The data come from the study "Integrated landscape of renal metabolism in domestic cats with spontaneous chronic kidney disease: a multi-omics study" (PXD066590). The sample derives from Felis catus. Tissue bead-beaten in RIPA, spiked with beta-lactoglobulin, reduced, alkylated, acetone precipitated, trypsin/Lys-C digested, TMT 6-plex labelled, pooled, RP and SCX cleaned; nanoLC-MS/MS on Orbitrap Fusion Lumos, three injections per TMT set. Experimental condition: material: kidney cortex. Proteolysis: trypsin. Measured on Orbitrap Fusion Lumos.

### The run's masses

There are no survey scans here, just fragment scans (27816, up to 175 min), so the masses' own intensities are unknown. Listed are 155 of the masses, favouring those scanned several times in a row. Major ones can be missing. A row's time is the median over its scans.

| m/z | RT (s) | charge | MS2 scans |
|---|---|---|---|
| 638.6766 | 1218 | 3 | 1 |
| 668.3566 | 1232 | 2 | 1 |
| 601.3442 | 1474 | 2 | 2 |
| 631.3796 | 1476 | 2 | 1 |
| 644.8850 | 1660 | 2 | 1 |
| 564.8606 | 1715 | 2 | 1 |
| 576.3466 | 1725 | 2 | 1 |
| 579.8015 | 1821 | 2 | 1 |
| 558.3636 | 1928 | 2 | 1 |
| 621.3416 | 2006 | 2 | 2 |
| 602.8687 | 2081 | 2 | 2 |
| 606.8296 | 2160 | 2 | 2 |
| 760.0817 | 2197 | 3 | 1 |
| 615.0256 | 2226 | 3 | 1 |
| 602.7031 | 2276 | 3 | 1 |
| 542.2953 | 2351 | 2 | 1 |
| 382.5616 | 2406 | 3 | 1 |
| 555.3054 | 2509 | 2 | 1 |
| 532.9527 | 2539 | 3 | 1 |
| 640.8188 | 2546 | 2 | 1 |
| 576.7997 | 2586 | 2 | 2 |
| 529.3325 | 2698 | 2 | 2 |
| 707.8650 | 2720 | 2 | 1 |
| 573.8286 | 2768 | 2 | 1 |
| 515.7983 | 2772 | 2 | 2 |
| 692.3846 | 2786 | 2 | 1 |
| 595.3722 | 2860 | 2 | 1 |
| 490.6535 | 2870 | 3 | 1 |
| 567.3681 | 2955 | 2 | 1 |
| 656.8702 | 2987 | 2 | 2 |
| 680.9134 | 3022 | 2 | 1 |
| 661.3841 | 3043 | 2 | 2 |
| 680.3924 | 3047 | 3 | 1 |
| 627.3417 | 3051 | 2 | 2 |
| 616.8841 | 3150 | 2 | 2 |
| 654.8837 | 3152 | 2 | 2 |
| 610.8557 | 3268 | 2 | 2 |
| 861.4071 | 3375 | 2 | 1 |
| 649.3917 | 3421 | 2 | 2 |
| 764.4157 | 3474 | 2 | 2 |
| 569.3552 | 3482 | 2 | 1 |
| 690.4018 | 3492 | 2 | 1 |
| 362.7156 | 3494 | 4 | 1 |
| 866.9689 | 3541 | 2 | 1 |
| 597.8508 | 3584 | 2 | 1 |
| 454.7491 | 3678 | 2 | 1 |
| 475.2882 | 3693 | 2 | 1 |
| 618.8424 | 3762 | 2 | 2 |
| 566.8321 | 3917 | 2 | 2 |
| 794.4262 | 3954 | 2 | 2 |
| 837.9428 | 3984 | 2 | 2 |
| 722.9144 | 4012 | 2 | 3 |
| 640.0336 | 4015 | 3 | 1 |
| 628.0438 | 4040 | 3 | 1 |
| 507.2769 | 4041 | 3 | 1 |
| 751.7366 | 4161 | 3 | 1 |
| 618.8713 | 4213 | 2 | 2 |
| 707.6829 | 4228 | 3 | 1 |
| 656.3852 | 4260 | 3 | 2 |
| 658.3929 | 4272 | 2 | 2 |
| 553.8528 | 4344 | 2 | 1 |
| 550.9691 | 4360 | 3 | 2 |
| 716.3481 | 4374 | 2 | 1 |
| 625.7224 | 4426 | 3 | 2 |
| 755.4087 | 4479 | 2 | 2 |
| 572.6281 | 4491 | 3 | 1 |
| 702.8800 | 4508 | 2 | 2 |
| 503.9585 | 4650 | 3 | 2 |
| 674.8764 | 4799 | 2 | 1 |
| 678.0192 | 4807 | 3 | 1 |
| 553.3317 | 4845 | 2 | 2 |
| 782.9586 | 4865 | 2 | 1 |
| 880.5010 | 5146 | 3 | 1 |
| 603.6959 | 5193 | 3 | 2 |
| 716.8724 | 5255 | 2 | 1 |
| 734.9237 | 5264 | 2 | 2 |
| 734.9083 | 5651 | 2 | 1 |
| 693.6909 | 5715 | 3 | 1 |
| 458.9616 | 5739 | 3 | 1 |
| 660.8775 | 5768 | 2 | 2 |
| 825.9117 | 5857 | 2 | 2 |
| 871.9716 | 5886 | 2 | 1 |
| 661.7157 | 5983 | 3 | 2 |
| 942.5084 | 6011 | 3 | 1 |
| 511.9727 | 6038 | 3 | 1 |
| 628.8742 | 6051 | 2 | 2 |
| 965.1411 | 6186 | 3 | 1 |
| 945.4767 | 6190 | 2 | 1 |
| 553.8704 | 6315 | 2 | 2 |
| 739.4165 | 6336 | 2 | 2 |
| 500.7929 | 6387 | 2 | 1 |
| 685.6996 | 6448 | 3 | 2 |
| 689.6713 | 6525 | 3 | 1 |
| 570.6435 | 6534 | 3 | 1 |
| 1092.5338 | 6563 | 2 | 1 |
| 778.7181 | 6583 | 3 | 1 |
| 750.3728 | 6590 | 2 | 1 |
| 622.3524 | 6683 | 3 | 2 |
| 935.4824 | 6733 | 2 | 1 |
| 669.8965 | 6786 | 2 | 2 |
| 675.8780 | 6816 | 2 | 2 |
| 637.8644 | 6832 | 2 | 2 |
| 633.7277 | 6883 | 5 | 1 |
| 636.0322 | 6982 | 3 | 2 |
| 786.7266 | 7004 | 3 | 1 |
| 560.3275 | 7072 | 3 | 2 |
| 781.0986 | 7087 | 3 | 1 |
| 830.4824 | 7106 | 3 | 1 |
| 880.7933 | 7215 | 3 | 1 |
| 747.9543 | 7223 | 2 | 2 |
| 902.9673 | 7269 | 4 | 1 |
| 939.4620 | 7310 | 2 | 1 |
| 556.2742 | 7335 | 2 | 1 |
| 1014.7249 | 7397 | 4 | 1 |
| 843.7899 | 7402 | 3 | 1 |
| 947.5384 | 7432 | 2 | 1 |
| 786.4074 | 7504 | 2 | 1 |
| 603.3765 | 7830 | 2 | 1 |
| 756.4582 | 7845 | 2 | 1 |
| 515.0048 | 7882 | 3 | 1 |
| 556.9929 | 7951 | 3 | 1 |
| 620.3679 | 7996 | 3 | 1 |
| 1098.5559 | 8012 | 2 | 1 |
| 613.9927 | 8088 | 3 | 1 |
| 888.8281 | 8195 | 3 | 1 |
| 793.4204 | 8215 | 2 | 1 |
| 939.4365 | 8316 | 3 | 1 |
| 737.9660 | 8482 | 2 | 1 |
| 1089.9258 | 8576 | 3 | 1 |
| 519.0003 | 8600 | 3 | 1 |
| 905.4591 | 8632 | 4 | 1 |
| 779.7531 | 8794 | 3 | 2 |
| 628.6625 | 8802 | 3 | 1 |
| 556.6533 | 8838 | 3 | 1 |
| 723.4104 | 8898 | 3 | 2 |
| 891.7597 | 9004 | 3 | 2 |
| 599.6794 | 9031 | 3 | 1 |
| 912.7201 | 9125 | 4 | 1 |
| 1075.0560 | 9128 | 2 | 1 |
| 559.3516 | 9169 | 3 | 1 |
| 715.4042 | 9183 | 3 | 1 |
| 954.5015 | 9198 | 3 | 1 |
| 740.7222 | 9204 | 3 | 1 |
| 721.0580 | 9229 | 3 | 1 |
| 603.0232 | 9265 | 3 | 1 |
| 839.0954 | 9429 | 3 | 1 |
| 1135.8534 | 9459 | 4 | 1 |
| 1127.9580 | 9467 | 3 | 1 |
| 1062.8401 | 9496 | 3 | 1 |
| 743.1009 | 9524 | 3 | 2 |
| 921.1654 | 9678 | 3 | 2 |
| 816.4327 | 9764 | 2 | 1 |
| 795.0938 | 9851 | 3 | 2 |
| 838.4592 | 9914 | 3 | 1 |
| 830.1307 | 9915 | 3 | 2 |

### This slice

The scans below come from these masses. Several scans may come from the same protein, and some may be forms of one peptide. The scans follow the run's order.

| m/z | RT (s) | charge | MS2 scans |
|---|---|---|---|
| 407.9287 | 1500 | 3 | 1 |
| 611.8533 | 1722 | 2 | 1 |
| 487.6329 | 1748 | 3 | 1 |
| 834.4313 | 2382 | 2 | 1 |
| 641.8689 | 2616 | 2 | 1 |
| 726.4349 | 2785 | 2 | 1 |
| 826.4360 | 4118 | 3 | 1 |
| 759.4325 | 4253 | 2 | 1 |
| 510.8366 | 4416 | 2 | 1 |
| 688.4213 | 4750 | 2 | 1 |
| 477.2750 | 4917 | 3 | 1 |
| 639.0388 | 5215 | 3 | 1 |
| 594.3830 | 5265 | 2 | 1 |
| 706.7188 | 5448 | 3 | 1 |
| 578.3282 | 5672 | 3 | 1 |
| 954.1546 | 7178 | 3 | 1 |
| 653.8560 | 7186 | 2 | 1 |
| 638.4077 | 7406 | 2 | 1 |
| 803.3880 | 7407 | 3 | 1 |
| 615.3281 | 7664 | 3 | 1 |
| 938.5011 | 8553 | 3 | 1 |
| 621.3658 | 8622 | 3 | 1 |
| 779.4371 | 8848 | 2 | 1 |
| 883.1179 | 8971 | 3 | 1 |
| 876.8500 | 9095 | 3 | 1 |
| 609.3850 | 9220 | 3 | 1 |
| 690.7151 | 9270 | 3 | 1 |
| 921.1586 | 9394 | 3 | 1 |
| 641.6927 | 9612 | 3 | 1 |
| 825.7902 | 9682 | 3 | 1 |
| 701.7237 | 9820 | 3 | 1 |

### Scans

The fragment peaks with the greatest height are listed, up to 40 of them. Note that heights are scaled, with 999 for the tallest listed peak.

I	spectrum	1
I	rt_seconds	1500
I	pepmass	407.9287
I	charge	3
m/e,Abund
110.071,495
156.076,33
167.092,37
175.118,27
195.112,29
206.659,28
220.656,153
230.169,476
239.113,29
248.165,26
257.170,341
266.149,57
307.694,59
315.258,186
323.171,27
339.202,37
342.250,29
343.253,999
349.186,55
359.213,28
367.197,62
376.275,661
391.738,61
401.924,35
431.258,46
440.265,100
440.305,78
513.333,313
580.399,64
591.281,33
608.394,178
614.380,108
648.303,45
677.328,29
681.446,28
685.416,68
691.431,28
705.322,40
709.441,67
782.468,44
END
Suggested sequence: (tmt)-IPPATHK(tmt)
Assignment confidence: 0.99
Protein: STI1 domain-containing protein (ST13, A0ABI8ABR4)
Assigned peaks: imm(H) 110.071; internal PP 195.112; cleaved tag 230.169; internal TH 239.113; y2++ 257.170; internal PPA 266.149; y3++ 307.694; a1+ 315.258; b1+ 343.253; internal PPAT 367.197; y1+ 376.275; y5++ 391.738; precursor-H2O+++ 401.924; y6-H2O++ 431.258; y6++ 440.265; b2+ 440.305; y2+ 513.333; a4+ 580.399; b4+ 608.394; y3+ 614.380; a5+ 681.446; y4+ 685.416; b5-H2O+ 691.431; b5+ 709.441; y5+ 782.468

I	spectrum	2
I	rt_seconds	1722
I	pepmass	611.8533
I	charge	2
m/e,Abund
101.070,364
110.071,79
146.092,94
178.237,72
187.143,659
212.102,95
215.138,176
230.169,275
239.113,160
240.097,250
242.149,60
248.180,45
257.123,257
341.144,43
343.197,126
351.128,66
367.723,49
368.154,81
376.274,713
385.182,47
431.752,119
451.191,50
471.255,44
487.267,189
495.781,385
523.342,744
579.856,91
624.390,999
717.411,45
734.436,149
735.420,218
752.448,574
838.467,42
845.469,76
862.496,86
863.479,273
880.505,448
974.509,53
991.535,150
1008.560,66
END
Suggested sequence: TLQQQTFK(tmt)
Assignment confidence: 0.99
Protein: UV excision repair protein RAD23 (RAD23B, A0ABI7WU66)
Assigned peaks: imm(Q) 101.070; a2+ 187.143; b2+ 215.138; cleaved tag 230.169; internal LQ 242.149; internal QQ 257.123; b3+ 343.197; y4-H2O++ 367.723; y1+ 376.274; internal QQQ 385.182; y5-H2O++ 431.752; b4+ 471.255; y6-H2O++ 495.781; y2+ 523.342; y3+ 624.390; y4-H2O+ 734.436; y4-NH3+ 735.420; y4+ 752.448; y5-H2O+ 862.496; y5-NH3+ 863.479; y5+ 880.505; y6-NH3+ 991.535; y6+ 1008.560

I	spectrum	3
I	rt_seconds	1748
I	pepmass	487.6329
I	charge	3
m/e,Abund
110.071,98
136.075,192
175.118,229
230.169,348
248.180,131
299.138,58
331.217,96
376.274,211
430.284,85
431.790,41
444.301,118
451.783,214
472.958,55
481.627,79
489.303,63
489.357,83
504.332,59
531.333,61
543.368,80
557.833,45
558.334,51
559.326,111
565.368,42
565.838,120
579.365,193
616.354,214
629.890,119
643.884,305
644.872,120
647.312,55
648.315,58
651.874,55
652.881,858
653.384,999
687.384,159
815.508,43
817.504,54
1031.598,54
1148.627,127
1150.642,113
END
Suggested sequence: (tmt)-TVEGALK(tmt)ER
Assignment confidence: 0.99
Protein: MICOS complex subunit MIC60 (IMMT, A0ABI7VZU1)
Assigned peaks: y1+ 175.118; cleaved tag 230.169; b1+ 331.217; b2+ 430.284; y6++ 451.783; precursor-H2O+++ 481.627; a3+ 531.333; b3+ 559.326; y8++ 565.838; b7++ 579.365; b8++ 643.884; b5+ 687.384; y7+ 1031.598

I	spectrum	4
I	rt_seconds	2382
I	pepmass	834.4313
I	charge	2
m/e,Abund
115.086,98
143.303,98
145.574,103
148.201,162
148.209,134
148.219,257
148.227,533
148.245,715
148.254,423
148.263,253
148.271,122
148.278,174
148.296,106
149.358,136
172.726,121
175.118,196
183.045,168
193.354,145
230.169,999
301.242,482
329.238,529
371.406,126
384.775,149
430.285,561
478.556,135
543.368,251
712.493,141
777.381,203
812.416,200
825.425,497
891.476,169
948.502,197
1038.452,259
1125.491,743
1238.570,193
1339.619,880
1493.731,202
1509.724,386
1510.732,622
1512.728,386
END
Suggested sequence: (tmt)-VTISC(cam)TGSSSNIGR
Assignment confidence: 0.99
Protein: Ig lambda variable (A0A291NHA5)
Assigned peaks: y1+ 175.118; cleaved tag 230.169; a1+ 301.242; b1+ 329.238; b2+ 430.285; b3+ 543.368; y8+ 777.381; precursor-H2O++ 825.425; b6+ 891.476; b7+ 948.502; y10+ 1038.452; y11+ 1125.491; y12+ 1238.570; y13+ 1339.619; b13+ 1493.731

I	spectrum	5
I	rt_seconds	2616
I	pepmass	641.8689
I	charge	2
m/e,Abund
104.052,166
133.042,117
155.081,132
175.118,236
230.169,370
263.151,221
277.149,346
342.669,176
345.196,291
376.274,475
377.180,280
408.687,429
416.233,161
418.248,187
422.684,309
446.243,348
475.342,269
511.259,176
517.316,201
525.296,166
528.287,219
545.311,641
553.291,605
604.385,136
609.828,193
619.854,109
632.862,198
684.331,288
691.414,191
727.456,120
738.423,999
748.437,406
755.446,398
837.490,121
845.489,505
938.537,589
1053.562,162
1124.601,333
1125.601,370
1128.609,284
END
Suggested sequence: (tmt)-DTVPLPAGGAR
Assignment confidence: 0.99
Protein: phosphoenolpyruvate carboxykinase (GTP) (PCK2, A0ABI7ZXR9)
Assigned peaks: y1+ 175.118; cleaved tag 230.169; b1+ 345.196; a2+ 418.248; b2+ 446.243; y6-NH3+ 511.259; a3+ 517.316; y6+ 528.287; b3+ 545.311; precursor-H2O++ 632.862; a5+ 727.456; y8+ 738.423; b5+ 755.446; y9+ 837.490; y10+ 938.537

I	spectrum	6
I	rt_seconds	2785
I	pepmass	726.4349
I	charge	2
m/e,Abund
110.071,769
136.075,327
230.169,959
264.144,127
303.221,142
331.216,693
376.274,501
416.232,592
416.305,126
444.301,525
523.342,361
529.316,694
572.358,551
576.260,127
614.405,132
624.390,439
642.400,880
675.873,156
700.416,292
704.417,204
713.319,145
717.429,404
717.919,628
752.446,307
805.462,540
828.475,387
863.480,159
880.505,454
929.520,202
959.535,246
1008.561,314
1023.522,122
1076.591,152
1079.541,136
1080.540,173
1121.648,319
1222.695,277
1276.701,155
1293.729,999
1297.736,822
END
Against scan 2, this peptide measures about 229.16 Da heavier. The peaks in common include scan 2's y1+, y2+, y3+, y4+, y5+ and y6+. Shifted by that mass: that scan's b2+ to 444.301, b3+ to 572.358, b4+ to 700.416.
Suggested sequence: (tmt)-TLQQQTFK(tmt)
Assignment confidence: 0.99
Protein: UV excision repair protein RAD23 (RAD23B, A0ABI7WU66)
Assigned peaks: cleaved tag 230.169; a1+ 303.221; b1+ 331.216; y1+ 376.274; a2+ 416.305; b2+ 444.301; y2+ 523.342; b3+ 572.358; y3+ 624.390; b4+ 700.416; precursor-H2O++ 717.429; precursor-NH3++ 717.919; y4+ 752.446; b5+ 828.475; y5-NH3+ 863.480; y5+ 880.505; b6+ 929.520; y6+ 1008.561; b7+ 1076.591; y7+ 1121.648

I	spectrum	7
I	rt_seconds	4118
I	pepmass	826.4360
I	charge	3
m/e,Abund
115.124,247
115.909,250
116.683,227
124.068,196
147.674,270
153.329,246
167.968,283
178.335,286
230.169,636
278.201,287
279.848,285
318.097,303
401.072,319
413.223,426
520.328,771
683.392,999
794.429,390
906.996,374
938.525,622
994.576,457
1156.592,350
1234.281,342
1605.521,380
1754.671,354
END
Suggested sequence: (tmt)-THSVNGITEEADPTIYSGK(tmt)
Assignment confidence: 0.90
Protein: Cold shock domain containing E1 (CSDE1, A0ABI7YGP8)
Assigned peaks: cleaved tag 230.169; b6++ 413.223; y3+ 520.328; y4+ 683.392; b7+ 938.525; y7+ 994.576

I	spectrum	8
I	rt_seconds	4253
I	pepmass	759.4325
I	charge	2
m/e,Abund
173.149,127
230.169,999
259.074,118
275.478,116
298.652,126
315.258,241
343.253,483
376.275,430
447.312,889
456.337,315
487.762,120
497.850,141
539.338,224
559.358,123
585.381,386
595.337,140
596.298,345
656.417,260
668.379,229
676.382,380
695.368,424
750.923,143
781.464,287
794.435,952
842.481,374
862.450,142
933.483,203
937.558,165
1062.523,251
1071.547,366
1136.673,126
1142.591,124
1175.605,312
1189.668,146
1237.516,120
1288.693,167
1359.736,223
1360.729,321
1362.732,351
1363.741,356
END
Suggested sequence: (tmt)-LLEAADNDAK(tmt)
Assignment confidence: 0.99
Protein: Tetraspanin (TSPAN8, A0ABI7WRJ1)
Assigned peaks: cleaved tag 230.169; a1+ 315.258; b1+ 343.253; y1+ 376.275; y2+ 447.312; b2+ 456.337; b3+ 585.381; b4+ 656.417; y4+ 676.382; precursor-NH3++ 750.923; b6+ 842.481; y6+ 862.450; y7+ 933.483; y8+ 1062.523; b8+ 1071.547; b9+ 1142.591; y9+ 1175.605

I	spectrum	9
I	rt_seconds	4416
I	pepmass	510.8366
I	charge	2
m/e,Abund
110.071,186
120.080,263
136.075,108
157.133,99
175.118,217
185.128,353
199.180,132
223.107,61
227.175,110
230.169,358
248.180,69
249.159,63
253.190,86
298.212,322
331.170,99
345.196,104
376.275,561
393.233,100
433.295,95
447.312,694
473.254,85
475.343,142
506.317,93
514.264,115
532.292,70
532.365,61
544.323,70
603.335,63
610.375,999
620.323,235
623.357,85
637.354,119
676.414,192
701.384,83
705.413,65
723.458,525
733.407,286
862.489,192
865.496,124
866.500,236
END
Suggested sequence: LAILYAK(tmt)
Assignment confidence: 0.98
Protein: STI1 domain-containing protein (ST13, A0ABI8ABR4)
Assigned peaks: imm(Y) 136.075; a2+ 157.133; b2+ 185.128; internal IL-CO 199.180; internal IL 227.175; cleaved tag 230.169; b3+ 298.212; y1+ 376.275; y2+ 447.312; y3+ 610.375; y4+ 723.458

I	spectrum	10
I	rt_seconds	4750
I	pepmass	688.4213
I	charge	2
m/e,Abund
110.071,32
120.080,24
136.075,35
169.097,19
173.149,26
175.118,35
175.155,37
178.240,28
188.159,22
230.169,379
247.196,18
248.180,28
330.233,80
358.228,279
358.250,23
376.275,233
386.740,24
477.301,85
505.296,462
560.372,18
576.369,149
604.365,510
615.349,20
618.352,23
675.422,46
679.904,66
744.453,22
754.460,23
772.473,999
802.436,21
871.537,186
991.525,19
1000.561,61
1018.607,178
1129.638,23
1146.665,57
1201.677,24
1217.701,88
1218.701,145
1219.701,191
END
Suggested sequence: (tmt)-QFVPAVEK(tmt)
Assignment confidence: 0.99
Protein: Elongation factor G, mitochondrial (GFM1, A0ABI7WXX5)
Assigned peaks: imm(F) 120.080; internal PA 169.097; cleaved tag 230.169; a1+ 330.233; b1+ 358.228; y1+ 376.275; y5++ 386.740; a2+ 477.301; b2+ 505.296; a3+ 576.369; b3+ 604.365; y4+ 675.422; precursor-NH3++ 679.904; y5-H2O+ 754.460; y5+ 772.473; b7+ 1000.561; y7+ 1018.607

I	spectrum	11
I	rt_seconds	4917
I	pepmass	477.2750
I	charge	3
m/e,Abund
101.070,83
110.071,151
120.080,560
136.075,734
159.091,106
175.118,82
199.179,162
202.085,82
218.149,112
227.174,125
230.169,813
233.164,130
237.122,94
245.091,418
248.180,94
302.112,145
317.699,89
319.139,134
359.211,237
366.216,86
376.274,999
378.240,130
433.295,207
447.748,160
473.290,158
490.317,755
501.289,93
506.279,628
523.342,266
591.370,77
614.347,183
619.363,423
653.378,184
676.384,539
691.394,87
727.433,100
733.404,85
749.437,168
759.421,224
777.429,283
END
Suggested sequence: (tmt)-EFLGTYNK(tmt)
Assignment confidence: 0.99
Protein: Tim10-like domain-containing protein (A0ABI7XZQ9)
Assigned peaks: imm(F) 120.080; imm(Y) 136.075; cleaved tag 230.169; b1+ 359.211; y1+ 376.274; y2-NH3+ 473.290; y2+ 490.317; b2+ 506.279; a3+ 591.370; b3+ 619.363; y3+ 653.378; b4+ 676.384; a5+ 749.437; b5-H2O+ 759.421; b5+ 777.429

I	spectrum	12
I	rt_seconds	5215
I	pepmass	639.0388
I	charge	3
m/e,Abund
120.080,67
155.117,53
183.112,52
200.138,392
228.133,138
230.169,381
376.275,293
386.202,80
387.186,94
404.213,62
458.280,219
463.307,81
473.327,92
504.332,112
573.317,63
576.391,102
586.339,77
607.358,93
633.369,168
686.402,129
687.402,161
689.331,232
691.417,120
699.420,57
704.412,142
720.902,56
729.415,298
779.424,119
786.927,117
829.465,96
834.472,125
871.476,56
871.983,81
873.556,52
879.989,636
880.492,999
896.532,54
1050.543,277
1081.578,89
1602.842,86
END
Suggested sequence: (tmt)-IDQLNRELAEQK(tmt)
Assignment confidence: 0.99
Protein: MICOS complex subunit MIC60 (IMMT, A0ABI7VZU1)
Assigned peaks: cleaved tag 230.169; y1+ 376.275; b2+ 458.280; y2+ 504.332; b3+ 586.339; y3+ 633.369; y4-H2O+ 686.402; b4+ 699.420; y4+ 704.412; y10-NH3++ 720.902; y10++ 729.415; y11++ 786.927; b7-NH3+ 1081.578

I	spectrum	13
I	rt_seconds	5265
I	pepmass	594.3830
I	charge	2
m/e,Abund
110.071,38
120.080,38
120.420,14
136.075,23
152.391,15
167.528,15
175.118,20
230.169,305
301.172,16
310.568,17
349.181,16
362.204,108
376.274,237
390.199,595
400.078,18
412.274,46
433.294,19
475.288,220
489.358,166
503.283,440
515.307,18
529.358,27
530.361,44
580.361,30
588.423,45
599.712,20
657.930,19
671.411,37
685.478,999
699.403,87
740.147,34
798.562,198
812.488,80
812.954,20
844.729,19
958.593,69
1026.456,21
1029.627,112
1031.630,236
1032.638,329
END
Suggested sequence: IFEIPVIK(tmt)
Assignment confidence: 0.98
Protein: RNA helicase (DNAI3, A0ABI7X8E1)
Assigned peaks: imm(F) 120.080; cleaved tag 230.169; a3+ 362.204; y1+ 376.274; b3+ 390.199; a4+ 475.288; y2+ 489.358; b4+ 503.283; y3+ 588.423; a6+ 671.411; y4+ 685.478; b6+ 699.403; y5+ 798.562; b7+ 812.488

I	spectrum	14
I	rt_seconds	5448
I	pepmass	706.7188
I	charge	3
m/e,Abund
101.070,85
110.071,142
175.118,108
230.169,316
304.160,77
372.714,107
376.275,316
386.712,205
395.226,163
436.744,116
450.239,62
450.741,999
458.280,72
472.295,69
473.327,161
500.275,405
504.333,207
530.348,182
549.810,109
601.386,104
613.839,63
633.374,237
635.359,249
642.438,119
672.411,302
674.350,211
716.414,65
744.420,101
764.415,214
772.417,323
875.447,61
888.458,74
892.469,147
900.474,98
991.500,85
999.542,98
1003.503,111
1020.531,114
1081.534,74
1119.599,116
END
Suggested sequence: (tmt)-LEYHQVVQQMEQK(tmt)
Assignment confidence: 0.99
Protein: EF-hand domain-containing protein (NUCB2, A0ABI7XS89)
Assigned peaks: imm(Q) 101.070; imm(H) 110.071; cleaved tag 230.169; y1+ 376.275; b4++ 386.712; b5++ 450.741; b2+ 472.295; b6++ 500.275; y2+ 504.333; b7++ 549.810; b8++ 613.839; y3+ 633.374; b3+ 635.359; a4+ 744.420; y4+ 764.415; b4+ 772.417; y5-NH3+ 875.447; y5+ 892.469; b5+ 900.474; b6+ 999.542; y6-NH3+ 1003.503; y6+ 1020.531; y7+ 1119.599

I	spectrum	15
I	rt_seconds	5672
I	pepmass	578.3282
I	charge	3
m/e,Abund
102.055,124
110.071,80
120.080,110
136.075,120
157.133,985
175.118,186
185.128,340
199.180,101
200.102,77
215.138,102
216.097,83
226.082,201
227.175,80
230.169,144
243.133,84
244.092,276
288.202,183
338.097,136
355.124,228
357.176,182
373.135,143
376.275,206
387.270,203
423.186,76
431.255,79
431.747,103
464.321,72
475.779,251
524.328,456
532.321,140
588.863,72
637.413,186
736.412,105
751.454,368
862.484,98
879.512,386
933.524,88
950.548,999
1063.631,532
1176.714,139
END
Suggested sequence: AIENELLAQNIHVIR
Assignment confidence: 0.99
Protein: Glutathione synthetase (GSS, A0ABI8A7W8)
Assigned peaks: imm(E) 102.055; imm(H) 110.071; a2+ 157.133; y1+ 175.118; b2+ 185.128; internal LL-CO 199.180; internal AQ 200.102; internal IE-CO 215.138; internal EN-CO 216.097; internal EN-H2O 226.082; internal LL 227.175; internal IE 243.133; internal EN 244.092; y2+ 288.202; internal ENE-H2O 355.124; internal IEN 357.176; internal ENE 373.135; y3+ 387.270; y7-NH3++ 431.747; y8++ 475.779; y4+ 524.328; y9++ 532.321; y10++ 588.863; y5+ 637.413; y6+ 751.454; y7-NH3+ 862.484; y7+ 879.512; y8-NH3+ 933.524; y8+ 950.548; y9+ 1063.631; y10+ 1176.714

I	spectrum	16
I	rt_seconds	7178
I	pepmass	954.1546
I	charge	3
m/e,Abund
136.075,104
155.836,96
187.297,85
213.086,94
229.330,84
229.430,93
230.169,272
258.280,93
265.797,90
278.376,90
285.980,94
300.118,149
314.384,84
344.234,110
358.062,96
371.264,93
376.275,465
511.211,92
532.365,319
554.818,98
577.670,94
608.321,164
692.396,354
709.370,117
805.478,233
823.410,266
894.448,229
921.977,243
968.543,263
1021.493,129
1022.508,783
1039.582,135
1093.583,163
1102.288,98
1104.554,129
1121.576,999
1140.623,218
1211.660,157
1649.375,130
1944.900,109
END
Suggested sequence: (tmt)-TYNTNAQVPDSAGTATAYLC(cam)GVK(tmt)
Assignment confidence: 0.99
Protein: Alkaline phosphatase, tissue-nonspecific isozyme (ALPL, Q29486)
Assigned peaks: imm(Y) 136.075; internal PD 213.086; cleaved tag 230.169; internal PDS 300.118; y1+ 376.275; y3+ 532.365; b3+ 608.321; y4+ 692.396; b4+ 709.370; y5+ 805.478; b5+ 823.410; b6+ 894.448; y6+ 968.543; b7+ 1022.508; y7+ 1039.582; a8+ 1093.583; b8-NH3+ 1104.554; b8+ 1121.576; y8+ 1140.623; y9+ 1211.660

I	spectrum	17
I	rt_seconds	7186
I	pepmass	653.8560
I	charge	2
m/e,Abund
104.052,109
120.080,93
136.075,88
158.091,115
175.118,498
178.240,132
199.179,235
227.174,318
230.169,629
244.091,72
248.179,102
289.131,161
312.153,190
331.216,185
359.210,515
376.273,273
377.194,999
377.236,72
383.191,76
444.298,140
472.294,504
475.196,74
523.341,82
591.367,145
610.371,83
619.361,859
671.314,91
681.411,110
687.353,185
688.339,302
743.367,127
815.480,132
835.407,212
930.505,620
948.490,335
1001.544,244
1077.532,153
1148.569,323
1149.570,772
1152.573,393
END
Suggested sequence: (tmt)-ELFPVDAMR
Assignment confidence: 0.99
Protein: Acyl-CoA dehydrogenase family member 8 (ACAD8, A0ABI7XAX1)
Assigned peaks: imm(M) 104.052; imm(F) 120.080; y1-NH3+ 158.091; y1+ 175.118; cleaved tag 230.169; y2-NH3+ 289.131; internal PVD 312.153; a1+ 331.216; b1+ 359.210; y3+ 377.194; internal PVDA 383.191; a2+ 444.298; b2+ 472.294; y4-NH3+ 475.196; a3+ 591.367; b3+ 619.361; y6-NH3+ 671.314; y6+ 688.339; b5+ 815.480; y7+ 835.407; b6+ 930.505; y8+ 948.490; b7+ 1001.544

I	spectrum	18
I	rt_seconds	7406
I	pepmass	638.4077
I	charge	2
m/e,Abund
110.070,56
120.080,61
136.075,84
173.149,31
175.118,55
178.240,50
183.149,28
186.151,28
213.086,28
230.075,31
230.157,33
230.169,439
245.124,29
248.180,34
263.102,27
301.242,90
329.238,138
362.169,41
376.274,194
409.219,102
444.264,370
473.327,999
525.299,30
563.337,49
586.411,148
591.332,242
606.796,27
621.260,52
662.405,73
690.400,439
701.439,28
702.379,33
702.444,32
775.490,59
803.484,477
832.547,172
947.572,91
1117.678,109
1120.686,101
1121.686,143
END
Suggested sequence: (tmt)-VDFVIPK(tmt)
Assignment confidence: 0.99
Protein: Cold shock domain containing E1 (CSDE1, A0ABI7YGP8)
Assigned peaks: imm(F) 120.080; cleaved tag 230.169; internal DF 263.102; a1+ 301.242; b1+ 329.238; internal DFV 362.169; y1+ 376.274; b2+ 444.264; y2+ 473.327; a3+ 563.337; y3+ 586.411; b3+ 591.332; a4+ 662.405; b4+ 690.400; a5+ 775.490; b5+ 803.484; y5+ 832.547; y6+ 947.572

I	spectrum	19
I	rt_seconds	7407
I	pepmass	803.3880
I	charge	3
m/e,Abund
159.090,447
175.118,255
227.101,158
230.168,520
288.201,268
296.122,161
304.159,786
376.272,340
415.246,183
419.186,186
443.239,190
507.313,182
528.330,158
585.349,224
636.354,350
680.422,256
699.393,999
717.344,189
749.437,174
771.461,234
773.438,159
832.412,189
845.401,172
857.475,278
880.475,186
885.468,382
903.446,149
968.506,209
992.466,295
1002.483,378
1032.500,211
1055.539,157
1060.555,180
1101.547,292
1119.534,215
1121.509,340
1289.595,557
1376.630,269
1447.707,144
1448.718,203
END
Suggested sequence: (tmt)-GQLGNWM(ox)SPAEFQQAVDER
Assignment confidence: 0.99
Protein: phosphoenolpyruvate carboxykinase (GTP) (PCK2, A0ABI7ZXR9)
Assigned peaks: imm(W) 159.090; y1+ 175.118; cleaved tag 230.168; y2+ 304.159; b2+ 415.246; y3+ 419.186; b3+ 528.330; b4+ 585.349; b5+ 699.393; y6+ 717.344; y7+ 845.401; a6+ 857.475; b6+ 885.468; b7-CH4SO+ 968.506; y8+ 992.466; b7+ 1032.500; b8-CH4SO+ 1055.539; b8+ 1119.534; y9+ 1121.509; y11+ 1289.595; y12+ 1376.630

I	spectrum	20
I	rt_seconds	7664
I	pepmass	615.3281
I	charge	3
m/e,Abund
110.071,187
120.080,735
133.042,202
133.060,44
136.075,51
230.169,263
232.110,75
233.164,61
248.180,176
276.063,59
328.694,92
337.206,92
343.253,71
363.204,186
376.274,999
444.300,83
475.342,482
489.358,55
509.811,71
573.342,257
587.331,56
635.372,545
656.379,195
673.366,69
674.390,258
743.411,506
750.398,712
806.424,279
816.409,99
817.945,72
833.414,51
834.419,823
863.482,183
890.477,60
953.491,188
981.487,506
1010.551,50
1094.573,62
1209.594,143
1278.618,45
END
Suggested sequence: (tmt)-LTETC(cam)FLDC(cam)VK(tmt)
Assignment confidence: 0.99
Protein: Tim10-like domain-containing protein (A0ABI7XZQ9)
Assigned peaks: imm(F) 120.080; imm(C(cam)) 133.042; cleaved tag 230.169; internal DC(cam) 276.063; b1+ 343.253; y1+ 376.274; b2+ 444.300; y2+ 475.342; b3+ 573.342; y3+ 635.372; b4-H2O+ 656.379; b4+ 674.390; y4+ 750.398; a5+ 806.424; b5-H2O+ 816.409; b5+ 834.419; y5+ 863.482; a6+ 953.491; b6+ 981.487; y6+ 1010.551; b7+ 1094.573; b8+ 1209.594

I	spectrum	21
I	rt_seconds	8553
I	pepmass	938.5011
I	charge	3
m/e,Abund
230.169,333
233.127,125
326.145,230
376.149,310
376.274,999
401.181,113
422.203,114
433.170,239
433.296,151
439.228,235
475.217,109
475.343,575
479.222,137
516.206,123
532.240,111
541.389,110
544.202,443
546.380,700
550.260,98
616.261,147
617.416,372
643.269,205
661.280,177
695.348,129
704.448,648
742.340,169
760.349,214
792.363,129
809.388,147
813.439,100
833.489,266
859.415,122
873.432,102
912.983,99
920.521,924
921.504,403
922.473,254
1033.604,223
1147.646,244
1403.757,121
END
Suggested sequence: (tmt)-VLVTVEEDDTILEESVENHGK(tmt)
Assignment confidence: 0.60
Protein: AFP-like domain-containing protein (NANS, A0ABI7WSV0), if the peptide is right
Assigned peaks: cleaved tag 230.169; y1+ 376.274; y2+ 433.296; b3+ 541.389; y5+ 813.439

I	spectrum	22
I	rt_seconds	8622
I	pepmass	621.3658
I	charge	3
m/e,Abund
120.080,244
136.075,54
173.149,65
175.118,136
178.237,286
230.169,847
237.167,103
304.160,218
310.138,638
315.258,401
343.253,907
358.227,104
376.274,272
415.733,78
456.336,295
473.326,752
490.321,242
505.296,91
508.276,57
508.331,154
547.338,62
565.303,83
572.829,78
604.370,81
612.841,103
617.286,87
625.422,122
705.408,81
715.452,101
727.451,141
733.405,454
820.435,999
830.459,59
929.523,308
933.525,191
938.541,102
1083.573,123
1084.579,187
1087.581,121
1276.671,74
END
Suggested sequence: (tmt)-VFQEPVFAEIPK(tmt)
Assignment confidence: 0.99
Protein: Cathepsin L1 (LOC101086605, A0ABI7WP54)
Assigned peaks: imm(F) 120.080; cleaved tag 230.169; y2++ 237.167; y4++ 358.227; y1+ 376.274; y2+ 473.326; a4+ 705.408; y4+ 715.452; b4+ 733.405; b5+ 830.459; b6+ 929.523; b9+ 1276.671

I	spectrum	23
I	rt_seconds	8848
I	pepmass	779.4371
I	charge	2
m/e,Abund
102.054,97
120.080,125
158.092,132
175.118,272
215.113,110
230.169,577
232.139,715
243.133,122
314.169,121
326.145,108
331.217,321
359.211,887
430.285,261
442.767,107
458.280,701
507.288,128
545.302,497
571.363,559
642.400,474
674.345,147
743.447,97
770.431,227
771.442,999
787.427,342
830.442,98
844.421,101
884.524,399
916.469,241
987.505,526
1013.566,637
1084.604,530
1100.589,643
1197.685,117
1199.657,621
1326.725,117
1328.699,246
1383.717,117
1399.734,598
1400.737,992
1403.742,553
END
Suggested sequence: (tmt)-EVLAELEALEGR
Assignment confidence: 0.99
Protein: phosphoenolpyruvate carboxykinase (GTP) (PCK2, A0ABI7ZXR9)
Assigned peaks: imm(E) 102.054; y1-NH3+ 158.092; y1+ 175.118; y2-NH3+ 215.113; cleaved tag 230.169; y2+ 232.139; internal EL 243.133; internal LAE 314.169; a1+ 331.217; b1+ 359.211; a2+ 430.285; b2+ 458.280; y5+ 545.302; b3+ 571.363; b4+ 642.400; y6+ 674.345; a5+ 743.447; precursor-H2O++ 770.431; b5+ 771.442; y7+ 787.427; b6+ 884.524; y8+ 916.469; y9+ 987.505; b7+ 1013.566; b8+ 1084.604; y10+ 1100.589; b9+ 1197.685; y11+ 1199.657; b10+ 1326.725

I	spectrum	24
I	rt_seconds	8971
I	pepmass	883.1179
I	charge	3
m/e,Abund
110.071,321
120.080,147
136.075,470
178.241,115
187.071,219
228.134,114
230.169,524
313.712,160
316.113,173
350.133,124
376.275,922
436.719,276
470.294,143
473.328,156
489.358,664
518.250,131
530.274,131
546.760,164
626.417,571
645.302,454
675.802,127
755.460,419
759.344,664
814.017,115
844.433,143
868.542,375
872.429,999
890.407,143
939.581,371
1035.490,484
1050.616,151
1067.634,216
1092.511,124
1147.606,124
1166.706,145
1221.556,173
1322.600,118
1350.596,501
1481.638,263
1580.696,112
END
Suggested sequence: (tmt)-EGGGN(deam)NLYGEEMVQALEHLK(tmt)
Assignment confidence: 0.98
Protein: Glutathione synthetase (GSS, A0ABI8A7W8)
Assigned peaks: imm(H) 110.071; imm(Y) 136.075; internal GE 187.071; internal NL 228.134; cleaved tag 230.169; y3++ 313.712; internal GEE 316.113; internal YGE 350.133; y1+ 376.275; y6++ 470.294; y2+ 489.358; b4+ 530.274; y3+ 626.417; b5+ 645.302; y4+ 755.460; b6+ 759.344; a7+ 844.433; y5+ 868.542; b7+ 872.429; y6+ 939.581; b8+ 1035.490; y7-NH3+ 1050.616; y7+ 1067.634; b9+ 1092.511; y8+ 1166.706; b10+ 1221.556; a11+ 1322.600; b11+ 1350.596; b12+ 1481.638; b13+ 1580.696

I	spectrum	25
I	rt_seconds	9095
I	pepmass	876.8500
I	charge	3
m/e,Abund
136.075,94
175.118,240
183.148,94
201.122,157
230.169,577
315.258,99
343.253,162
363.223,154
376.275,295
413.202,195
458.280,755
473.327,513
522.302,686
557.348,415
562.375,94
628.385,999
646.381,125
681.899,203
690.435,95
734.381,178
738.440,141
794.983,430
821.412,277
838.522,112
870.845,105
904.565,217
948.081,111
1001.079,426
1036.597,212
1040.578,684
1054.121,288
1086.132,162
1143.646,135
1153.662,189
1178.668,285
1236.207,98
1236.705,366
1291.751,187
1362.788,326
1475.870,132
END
Suggested sequence: (tmt)-LDVAPISDIIAIK(tmt)SPDTFVR
Assignment confidence: 0.99
Protein: Electron transfer flavoprotein subunit alpha, mitochondrial (ETFA, A0ABI7Y222)
Assigned peaks: y1+ 175.118; internal IS 201.122; cleaved tag 230.169; a1+ 315.258; b1+ 343.253; internal PISD 413.202; b2+ 458.280; y4+ 522.302; b3+ 557.348; b4+ 628.385; y9++ 646.381; y10++ 681.899; y6+ 734.381; y11++ 738.440; y12++ 794.983; y7+ 821.412; b6+ 838.522; precursor-H2O+++ 870.845; b13++ 904.565; b14++ 948.081; y16++ 1001.079; y17++ 1036.597; b8+ 1040.578; b16++ 1054.121; y18++ 1086.132; y19++ 1143.646; b9+ 1153.662; y8+ 1178.668; y9+ 1291.751; y10+ 1362.788; y11+ 1475.870

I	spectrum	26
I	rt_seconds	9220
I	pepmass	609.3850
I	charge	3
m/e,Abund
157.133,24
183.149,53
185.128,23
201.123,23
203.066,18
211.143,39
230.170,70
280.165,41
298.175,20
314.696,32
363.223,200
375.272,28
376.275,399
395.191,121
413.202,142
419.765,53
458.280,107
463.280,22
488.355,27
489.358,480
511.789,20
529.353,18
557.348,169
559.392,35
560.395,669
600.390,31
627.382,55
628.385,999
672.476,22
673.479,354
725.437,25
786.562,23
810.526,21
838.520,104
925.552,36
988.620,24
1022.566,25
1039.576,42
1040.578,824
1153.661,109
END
Against scan 25, the neutral mass is about 802.39 Da lighter. The peaks in common include scan 25's b2+, b3+, b4+, b6+, b8+ and b9+. Shifted by that mass: scan 25's y8+ to 376.275 (y1+ here), y9+ to 489.358 (y2+ here), y10+ to 560.395 (y3+ here), y11+ to 673.479 (y4+ here).
Suggested sequence: (tmt)-LDVAPISDIIAIK(tmt)
Assignment confidence: 0.99
Protein: Electron transfer flavoprotein subunit alpha, mitochondrial (ETFA, A0ABI7Y222)
Assigned peaks: internal IA-CO 157.133; internal PI-CO 183.149; internal IA 185.128; internal IS 201.123; internal SD 203.066; internal PI 211.143; cleaved tag 230.170; internal PIS-H2O 280.165; internal PIS 298.175; y1+ 376.275; internal PISD 413.202; b2+ 458.280; y2+ 489.358; a3+ 529.353; b3+ 557.348; y3+ 560.395; a4+ 600.390; b4+ 628.385; y4+ 673.479; b5+ 725.437; y5+ 786.562; a6+ 810.526; b6+ 838.520; b7+ 925.552; y7+ 988.620; b8-H2O+ 1022.566; b8+ 1040.578; b9+ 1153.661

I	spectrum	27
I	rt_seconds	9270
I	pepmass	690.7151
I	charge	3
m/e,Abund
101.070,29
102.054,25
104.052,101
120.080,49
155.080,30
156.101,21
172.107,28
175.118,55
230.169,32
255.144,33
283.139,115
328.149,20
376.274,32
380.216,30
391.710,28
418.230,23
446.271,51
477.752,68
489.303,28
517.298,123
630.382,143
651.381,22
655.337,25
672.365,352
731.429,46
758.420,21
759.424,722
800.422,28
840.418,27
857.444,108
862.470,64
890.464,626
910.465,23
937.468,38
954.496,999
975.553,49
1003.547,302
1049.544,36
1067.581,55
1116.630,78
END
Suggested sequence: (tmt)-MGVLEMLLPGQPETVAR
Assignment confidence: 0.99
Protein: Glutathione synthetase (GSS, A0ABI8A7W8)
Assigned peaks: imm(Q) 101.070; imm(E) 102.054; imm(M) 104.052; internal PG 155.080; y1+ 175.118; cleaved tag 230.169; internal PGQ 283.139; internal PET 328.149; y7-H2O++ 391.710; b2+ 418.230; y4+ 446.271; y9++ 477.752; a3+ 489.303; b3+ 517.298; b4+ 630.382; y6-NH3+ 655.337; y6+ 672.365; a5+ 731.429; b5+ 759.424; y7+ 800.422; y8-NH3+ 840.418; y8+ 857.444; a6+ 862.470; b6+ 890.464; y9-NH3+ 937.468; y9+ 954.496; a7+ 975.553; b7+ 1003.547; y10+ 1067.581; b8+ 1116.630

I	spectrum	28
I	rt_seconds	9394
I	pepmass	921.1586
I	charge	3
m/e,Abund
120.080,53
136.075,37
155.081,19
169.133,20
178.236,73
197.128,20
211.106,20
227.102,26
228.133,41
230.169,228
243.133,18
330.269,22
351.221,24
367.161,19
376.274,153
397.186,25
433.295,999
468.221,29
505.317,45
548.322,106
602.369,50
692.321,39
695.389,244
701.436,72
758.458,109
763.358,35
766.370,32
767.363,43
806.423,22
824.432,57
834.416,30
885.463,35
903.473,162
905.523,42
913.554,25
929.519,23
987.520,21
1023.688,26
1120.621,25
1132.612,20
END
Suggested sequence: NLSPVVSNELLEQAFSQFGPVEK(tmt)
Assignment confidence: 0.90
Protein: Paraspeckle component 1 (PSPC1, A0ABI7ZLU1)
Assigned peaks: imm(F) 120.080; b2-NH3+ 211.106; b2+ 228.133; cleaved tag 230.169; y4++ 351.221; y1+ 376.274; y2+ 505.317; y4+ 701.436; y5+ 758.458; y6+ 905.523; y8+ 1120.621

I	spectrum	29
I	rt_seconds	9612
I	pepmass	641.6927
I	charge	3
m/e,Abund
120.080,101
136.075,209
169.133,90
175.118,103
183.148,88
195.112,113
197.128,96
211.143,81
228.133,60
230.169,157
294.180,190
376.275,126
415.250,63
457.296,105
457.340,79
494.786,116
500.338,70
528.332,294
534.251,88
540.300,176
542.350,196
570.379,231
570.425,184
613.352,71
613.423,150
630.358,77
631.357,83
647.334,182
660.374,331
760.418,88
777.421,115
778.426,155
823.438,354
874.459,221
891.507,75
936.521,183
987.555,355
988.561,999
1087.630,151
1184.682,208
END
Suggested sequence: (tmt)-TTVEYLINLLETER
Assignment confidence: 0.99
Protein: acetyl-CoA carboxylase (ACACB, A0ABI8AE72)
Assigned peaks: imm(Y) 136.075; y1+ 175.118; cleaved tag 230.169; y4+ 534.251; y5+ 647.334; b4+ 660.374; y6+ 760.418; b5+ 823.438; y7+ 874.459; b6+ 936.521

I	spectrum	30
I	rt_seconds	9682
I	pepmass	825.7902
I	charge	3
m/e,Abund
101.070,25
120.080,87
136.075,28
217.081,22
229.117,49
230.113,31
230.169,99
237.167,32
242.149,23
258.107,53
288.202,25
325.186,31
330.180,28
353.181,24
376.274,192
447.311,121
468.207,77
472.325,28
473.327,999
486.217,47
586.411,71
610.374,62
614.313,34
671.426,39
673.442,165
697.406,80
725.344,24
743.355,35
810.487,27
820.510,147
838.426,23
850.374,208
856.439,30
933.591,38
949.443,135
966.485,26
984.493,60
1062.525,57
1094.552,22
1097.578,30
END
Suggested sequence: EGALDLSGLGAIDTTQLFSLPK(tmt)
Assignment confidence: 0.99
Protein: phosphoenolpyruvate carboxykinase (GTP) (PCK2, A0ABI7ZXR9)
Assigned peaks: imm(Q) 101.070; imm(F) 120.080; internal DT 217.081; internal LD 229.117; a3+ 230.113; cleaved tag 230.169; y2++ 237.167; internal QL 242.149; b3+ 258.107; b4-H2O+ 353.181; y1+ 376.274; b5-H2O+ 468.207; y2+ 473.327; b5+ 486.217; y3+ 586.411; y4+ 673.442; b8-H2O+ 725.344; b8+ 743.355; y5+ 820.510; b9-H2O+ 838.426; b9+ 856.439; y6+ 933.591; b11-H2O+ 966.485; b11+ 984.493; b12+ 1097.578

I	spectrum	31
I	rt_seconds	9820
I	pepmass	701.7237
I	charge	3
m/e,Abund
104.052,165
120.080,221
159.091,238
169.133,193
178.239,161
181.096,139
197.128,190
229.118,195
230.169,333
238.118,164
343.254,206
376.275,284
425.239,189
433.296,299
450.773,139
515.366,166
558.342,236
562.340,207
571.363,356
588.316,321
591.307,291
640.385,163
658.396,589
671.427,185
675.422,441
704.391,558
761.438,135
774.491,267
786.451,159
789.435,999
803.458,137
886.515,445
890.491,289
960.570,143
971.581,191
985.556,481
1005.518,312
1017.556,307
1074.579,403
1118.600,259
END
Suggested sequence: (tmt)-LLDSMPVLDSVLSESLR
Assignment confidence: 0.99
Protein: Prostacyclin synthase (PTGIS, A0ABI7XVQ9)
Assigned peaks: imm(M) 104.052; internal PV-CO 169.133; internal PV 197.128; internal LD 229.118; cleaved tag 230.169; b1+ 343.254; internal PVLD 425.239; b3+ 571.363; y5+ 591.307; b4-H2O+ 640.385; b4+ 658.396; y6+ 704.391; a5+ 761.438; b5+ 789.435; y7+ 803.458; y8+ 890.491; b7+ 985.556; y9+ 1005.518; y10+ 1118.600

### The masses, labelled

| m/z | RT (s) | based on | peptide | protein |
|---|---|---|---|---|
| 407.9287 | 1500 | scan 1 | (tmt)-IPPATHK(tmt) | ST13 |
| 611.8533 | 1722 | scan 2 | TLQQQTFK(tmt) | RAD23B |
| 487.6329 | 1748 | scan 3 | (tmt)-TVEGALK(tmt)ER | IMMT |
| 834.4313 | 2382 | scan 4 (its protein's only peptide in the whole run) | (tmt)-VTISC(cam)TGSSSNIGR | Ig lambda variable (A0A291NHA5) (rests on one peptide) |
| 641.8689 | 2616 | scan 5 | (tmt)-DTVPLPAGGAR | PCK2 |
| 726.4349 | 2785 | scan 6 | (tmt)-TLQQQTFK(tmt) | RAD23B |
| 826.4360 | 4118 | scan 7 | (tmt)-THSVNGITEEADPTIYSGK(tmt) | CSDE1 |
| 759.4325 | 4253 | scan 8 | (tmt)-LLEAADNDAK(tmt) | TSPAN8 |
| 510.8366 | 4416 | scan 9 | LAILYAK(tmt) | ST13 |
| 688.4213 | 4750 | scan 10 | (tmt)-QFVPAVEK(tmt) | GFM1 |
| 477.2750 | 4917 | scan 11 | (tmt)-EFLGTYNK(tmt) | Tim10-like domain-containing protein (A0ABI7XZQ9) |
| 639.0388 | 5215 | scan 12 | (tmt)-IDQLNRELAEQK(tmt) | IMMT |
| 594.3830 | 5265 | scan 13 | IFEIPVIK(tmt) | DNAI3 |
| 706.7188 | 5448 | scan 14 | (tmt)-LEYHQVVQQMEQK(tmt) | NUCB2 |
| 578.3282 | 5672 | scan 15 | AIENELLAQNIHVIR | GSS |
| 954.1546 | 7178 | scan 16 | (tmt)-TYNTNAQVPDSAGTATAYLC(cam)GVK(tmt) | ALPL |
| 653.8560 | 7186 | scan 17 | (tmt)-ELFPVDAMR | ACAD8 |
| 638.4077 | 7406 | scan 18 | (tmt)-VDFVIPK(tmt) | CSDE1 |
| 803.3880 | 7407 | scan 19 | (tmt)-GQLGNWM(ox)SPAEFQQAVDER | PCK2 |
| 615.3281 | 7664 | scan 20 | (tmt)-LTETC(cam)FLDC(cam)VK(tmt) | Tim10-like domain-containing protein (A0ABI7XZQ9) |
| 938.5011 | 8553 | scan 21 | (tmt)-VLVTVEEDDTILEESVENHGK(tmt) (uncertain) | NANS, if the peptide is right |
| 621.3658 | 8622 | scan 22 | (tmt)-VFQEPVFAEIPK(tmt) | Cathepsin L1 (A0ABI7WP54) |
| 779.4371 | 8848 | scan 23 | (tmt)-EVLAELEALEGR | PCK2 |
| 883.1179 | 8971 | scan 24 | (tmt)-EGGGN(deam)NLYGEEMVQALEHLK(tmt) | GSS |
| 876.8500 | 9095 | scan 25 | (tmt)-LDVAPISDIIAIK(tmt)SPDTFVR | ETFA |
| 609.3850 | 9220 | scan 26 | (tmt)-LDVAPISDIIAIK(tmt) | ETFA |
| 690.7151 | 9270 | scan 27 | (tmt)-MGVLEMLLPGQPETVAR | GSS |
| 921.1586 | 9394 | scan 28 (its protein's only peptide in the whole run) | NLSPVVSNELLEQAFSQFGPVEK(tmt) | PSPC1 (rests on one peptide) |
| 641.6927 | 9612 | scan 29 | (tmt)-TTVEYLINLLETER | ACACB |
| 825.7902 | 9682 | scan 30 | EGALDLSGLGAIDTTQLFSLPK(tmt) | PCK2 |
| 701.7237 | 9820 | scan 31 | (tmt)-LLDSMPVLDSVLSESLR | PTGIS |

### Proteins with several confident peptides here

- Scans 1 and 9: 2 peptides of STI1 domain-containing protein (ST13, A0ABI8ABR4). These scans cover residues 42-48 and 147-153 of its 369 residues.
- Scans 3 and 12: 2 peptides of MICOS complex subunit MIC60 (IMMT, A0ABI7VZU1). These scans cover residues 275-283 and 411-422 of its 757 residues.
- Scans 5, 19, 23 and 30: 4 peptides of phosphoenolpyruvate carboxykinase (GTP) (PCK2, A0ABI7ZXR9). These scans cover residues 118-147, 579-600 and 625-636 of its 640 residues.
- Scans 7 and 18: 2 peptides of Cold shock domain containing E1 (CSDE1, A0ABI7YGP8). These scans cover residues 304-310 and 597-615 of its 813 residues.
- Scans 11 and 20: 2 peptides of Tim10-like domain-containing protein (A0ABI7XZQ9). These scans cover residues 82-100 of its 155 residues.
- Scans 15, 24 and 27: 3 peptides of Glutathione synthetase (GSS, A0ABI8A7W8). These scans cover residues 222-236, 314-330 and 368-387 of its 506 residues.
- Scans 25 and 26: 2 peptides of Electron transfer flavoprotein subunit alpha, mitochondrial (ETFA, A0ABI7Y222). These scans cover residues 212-231 of its 418 residues.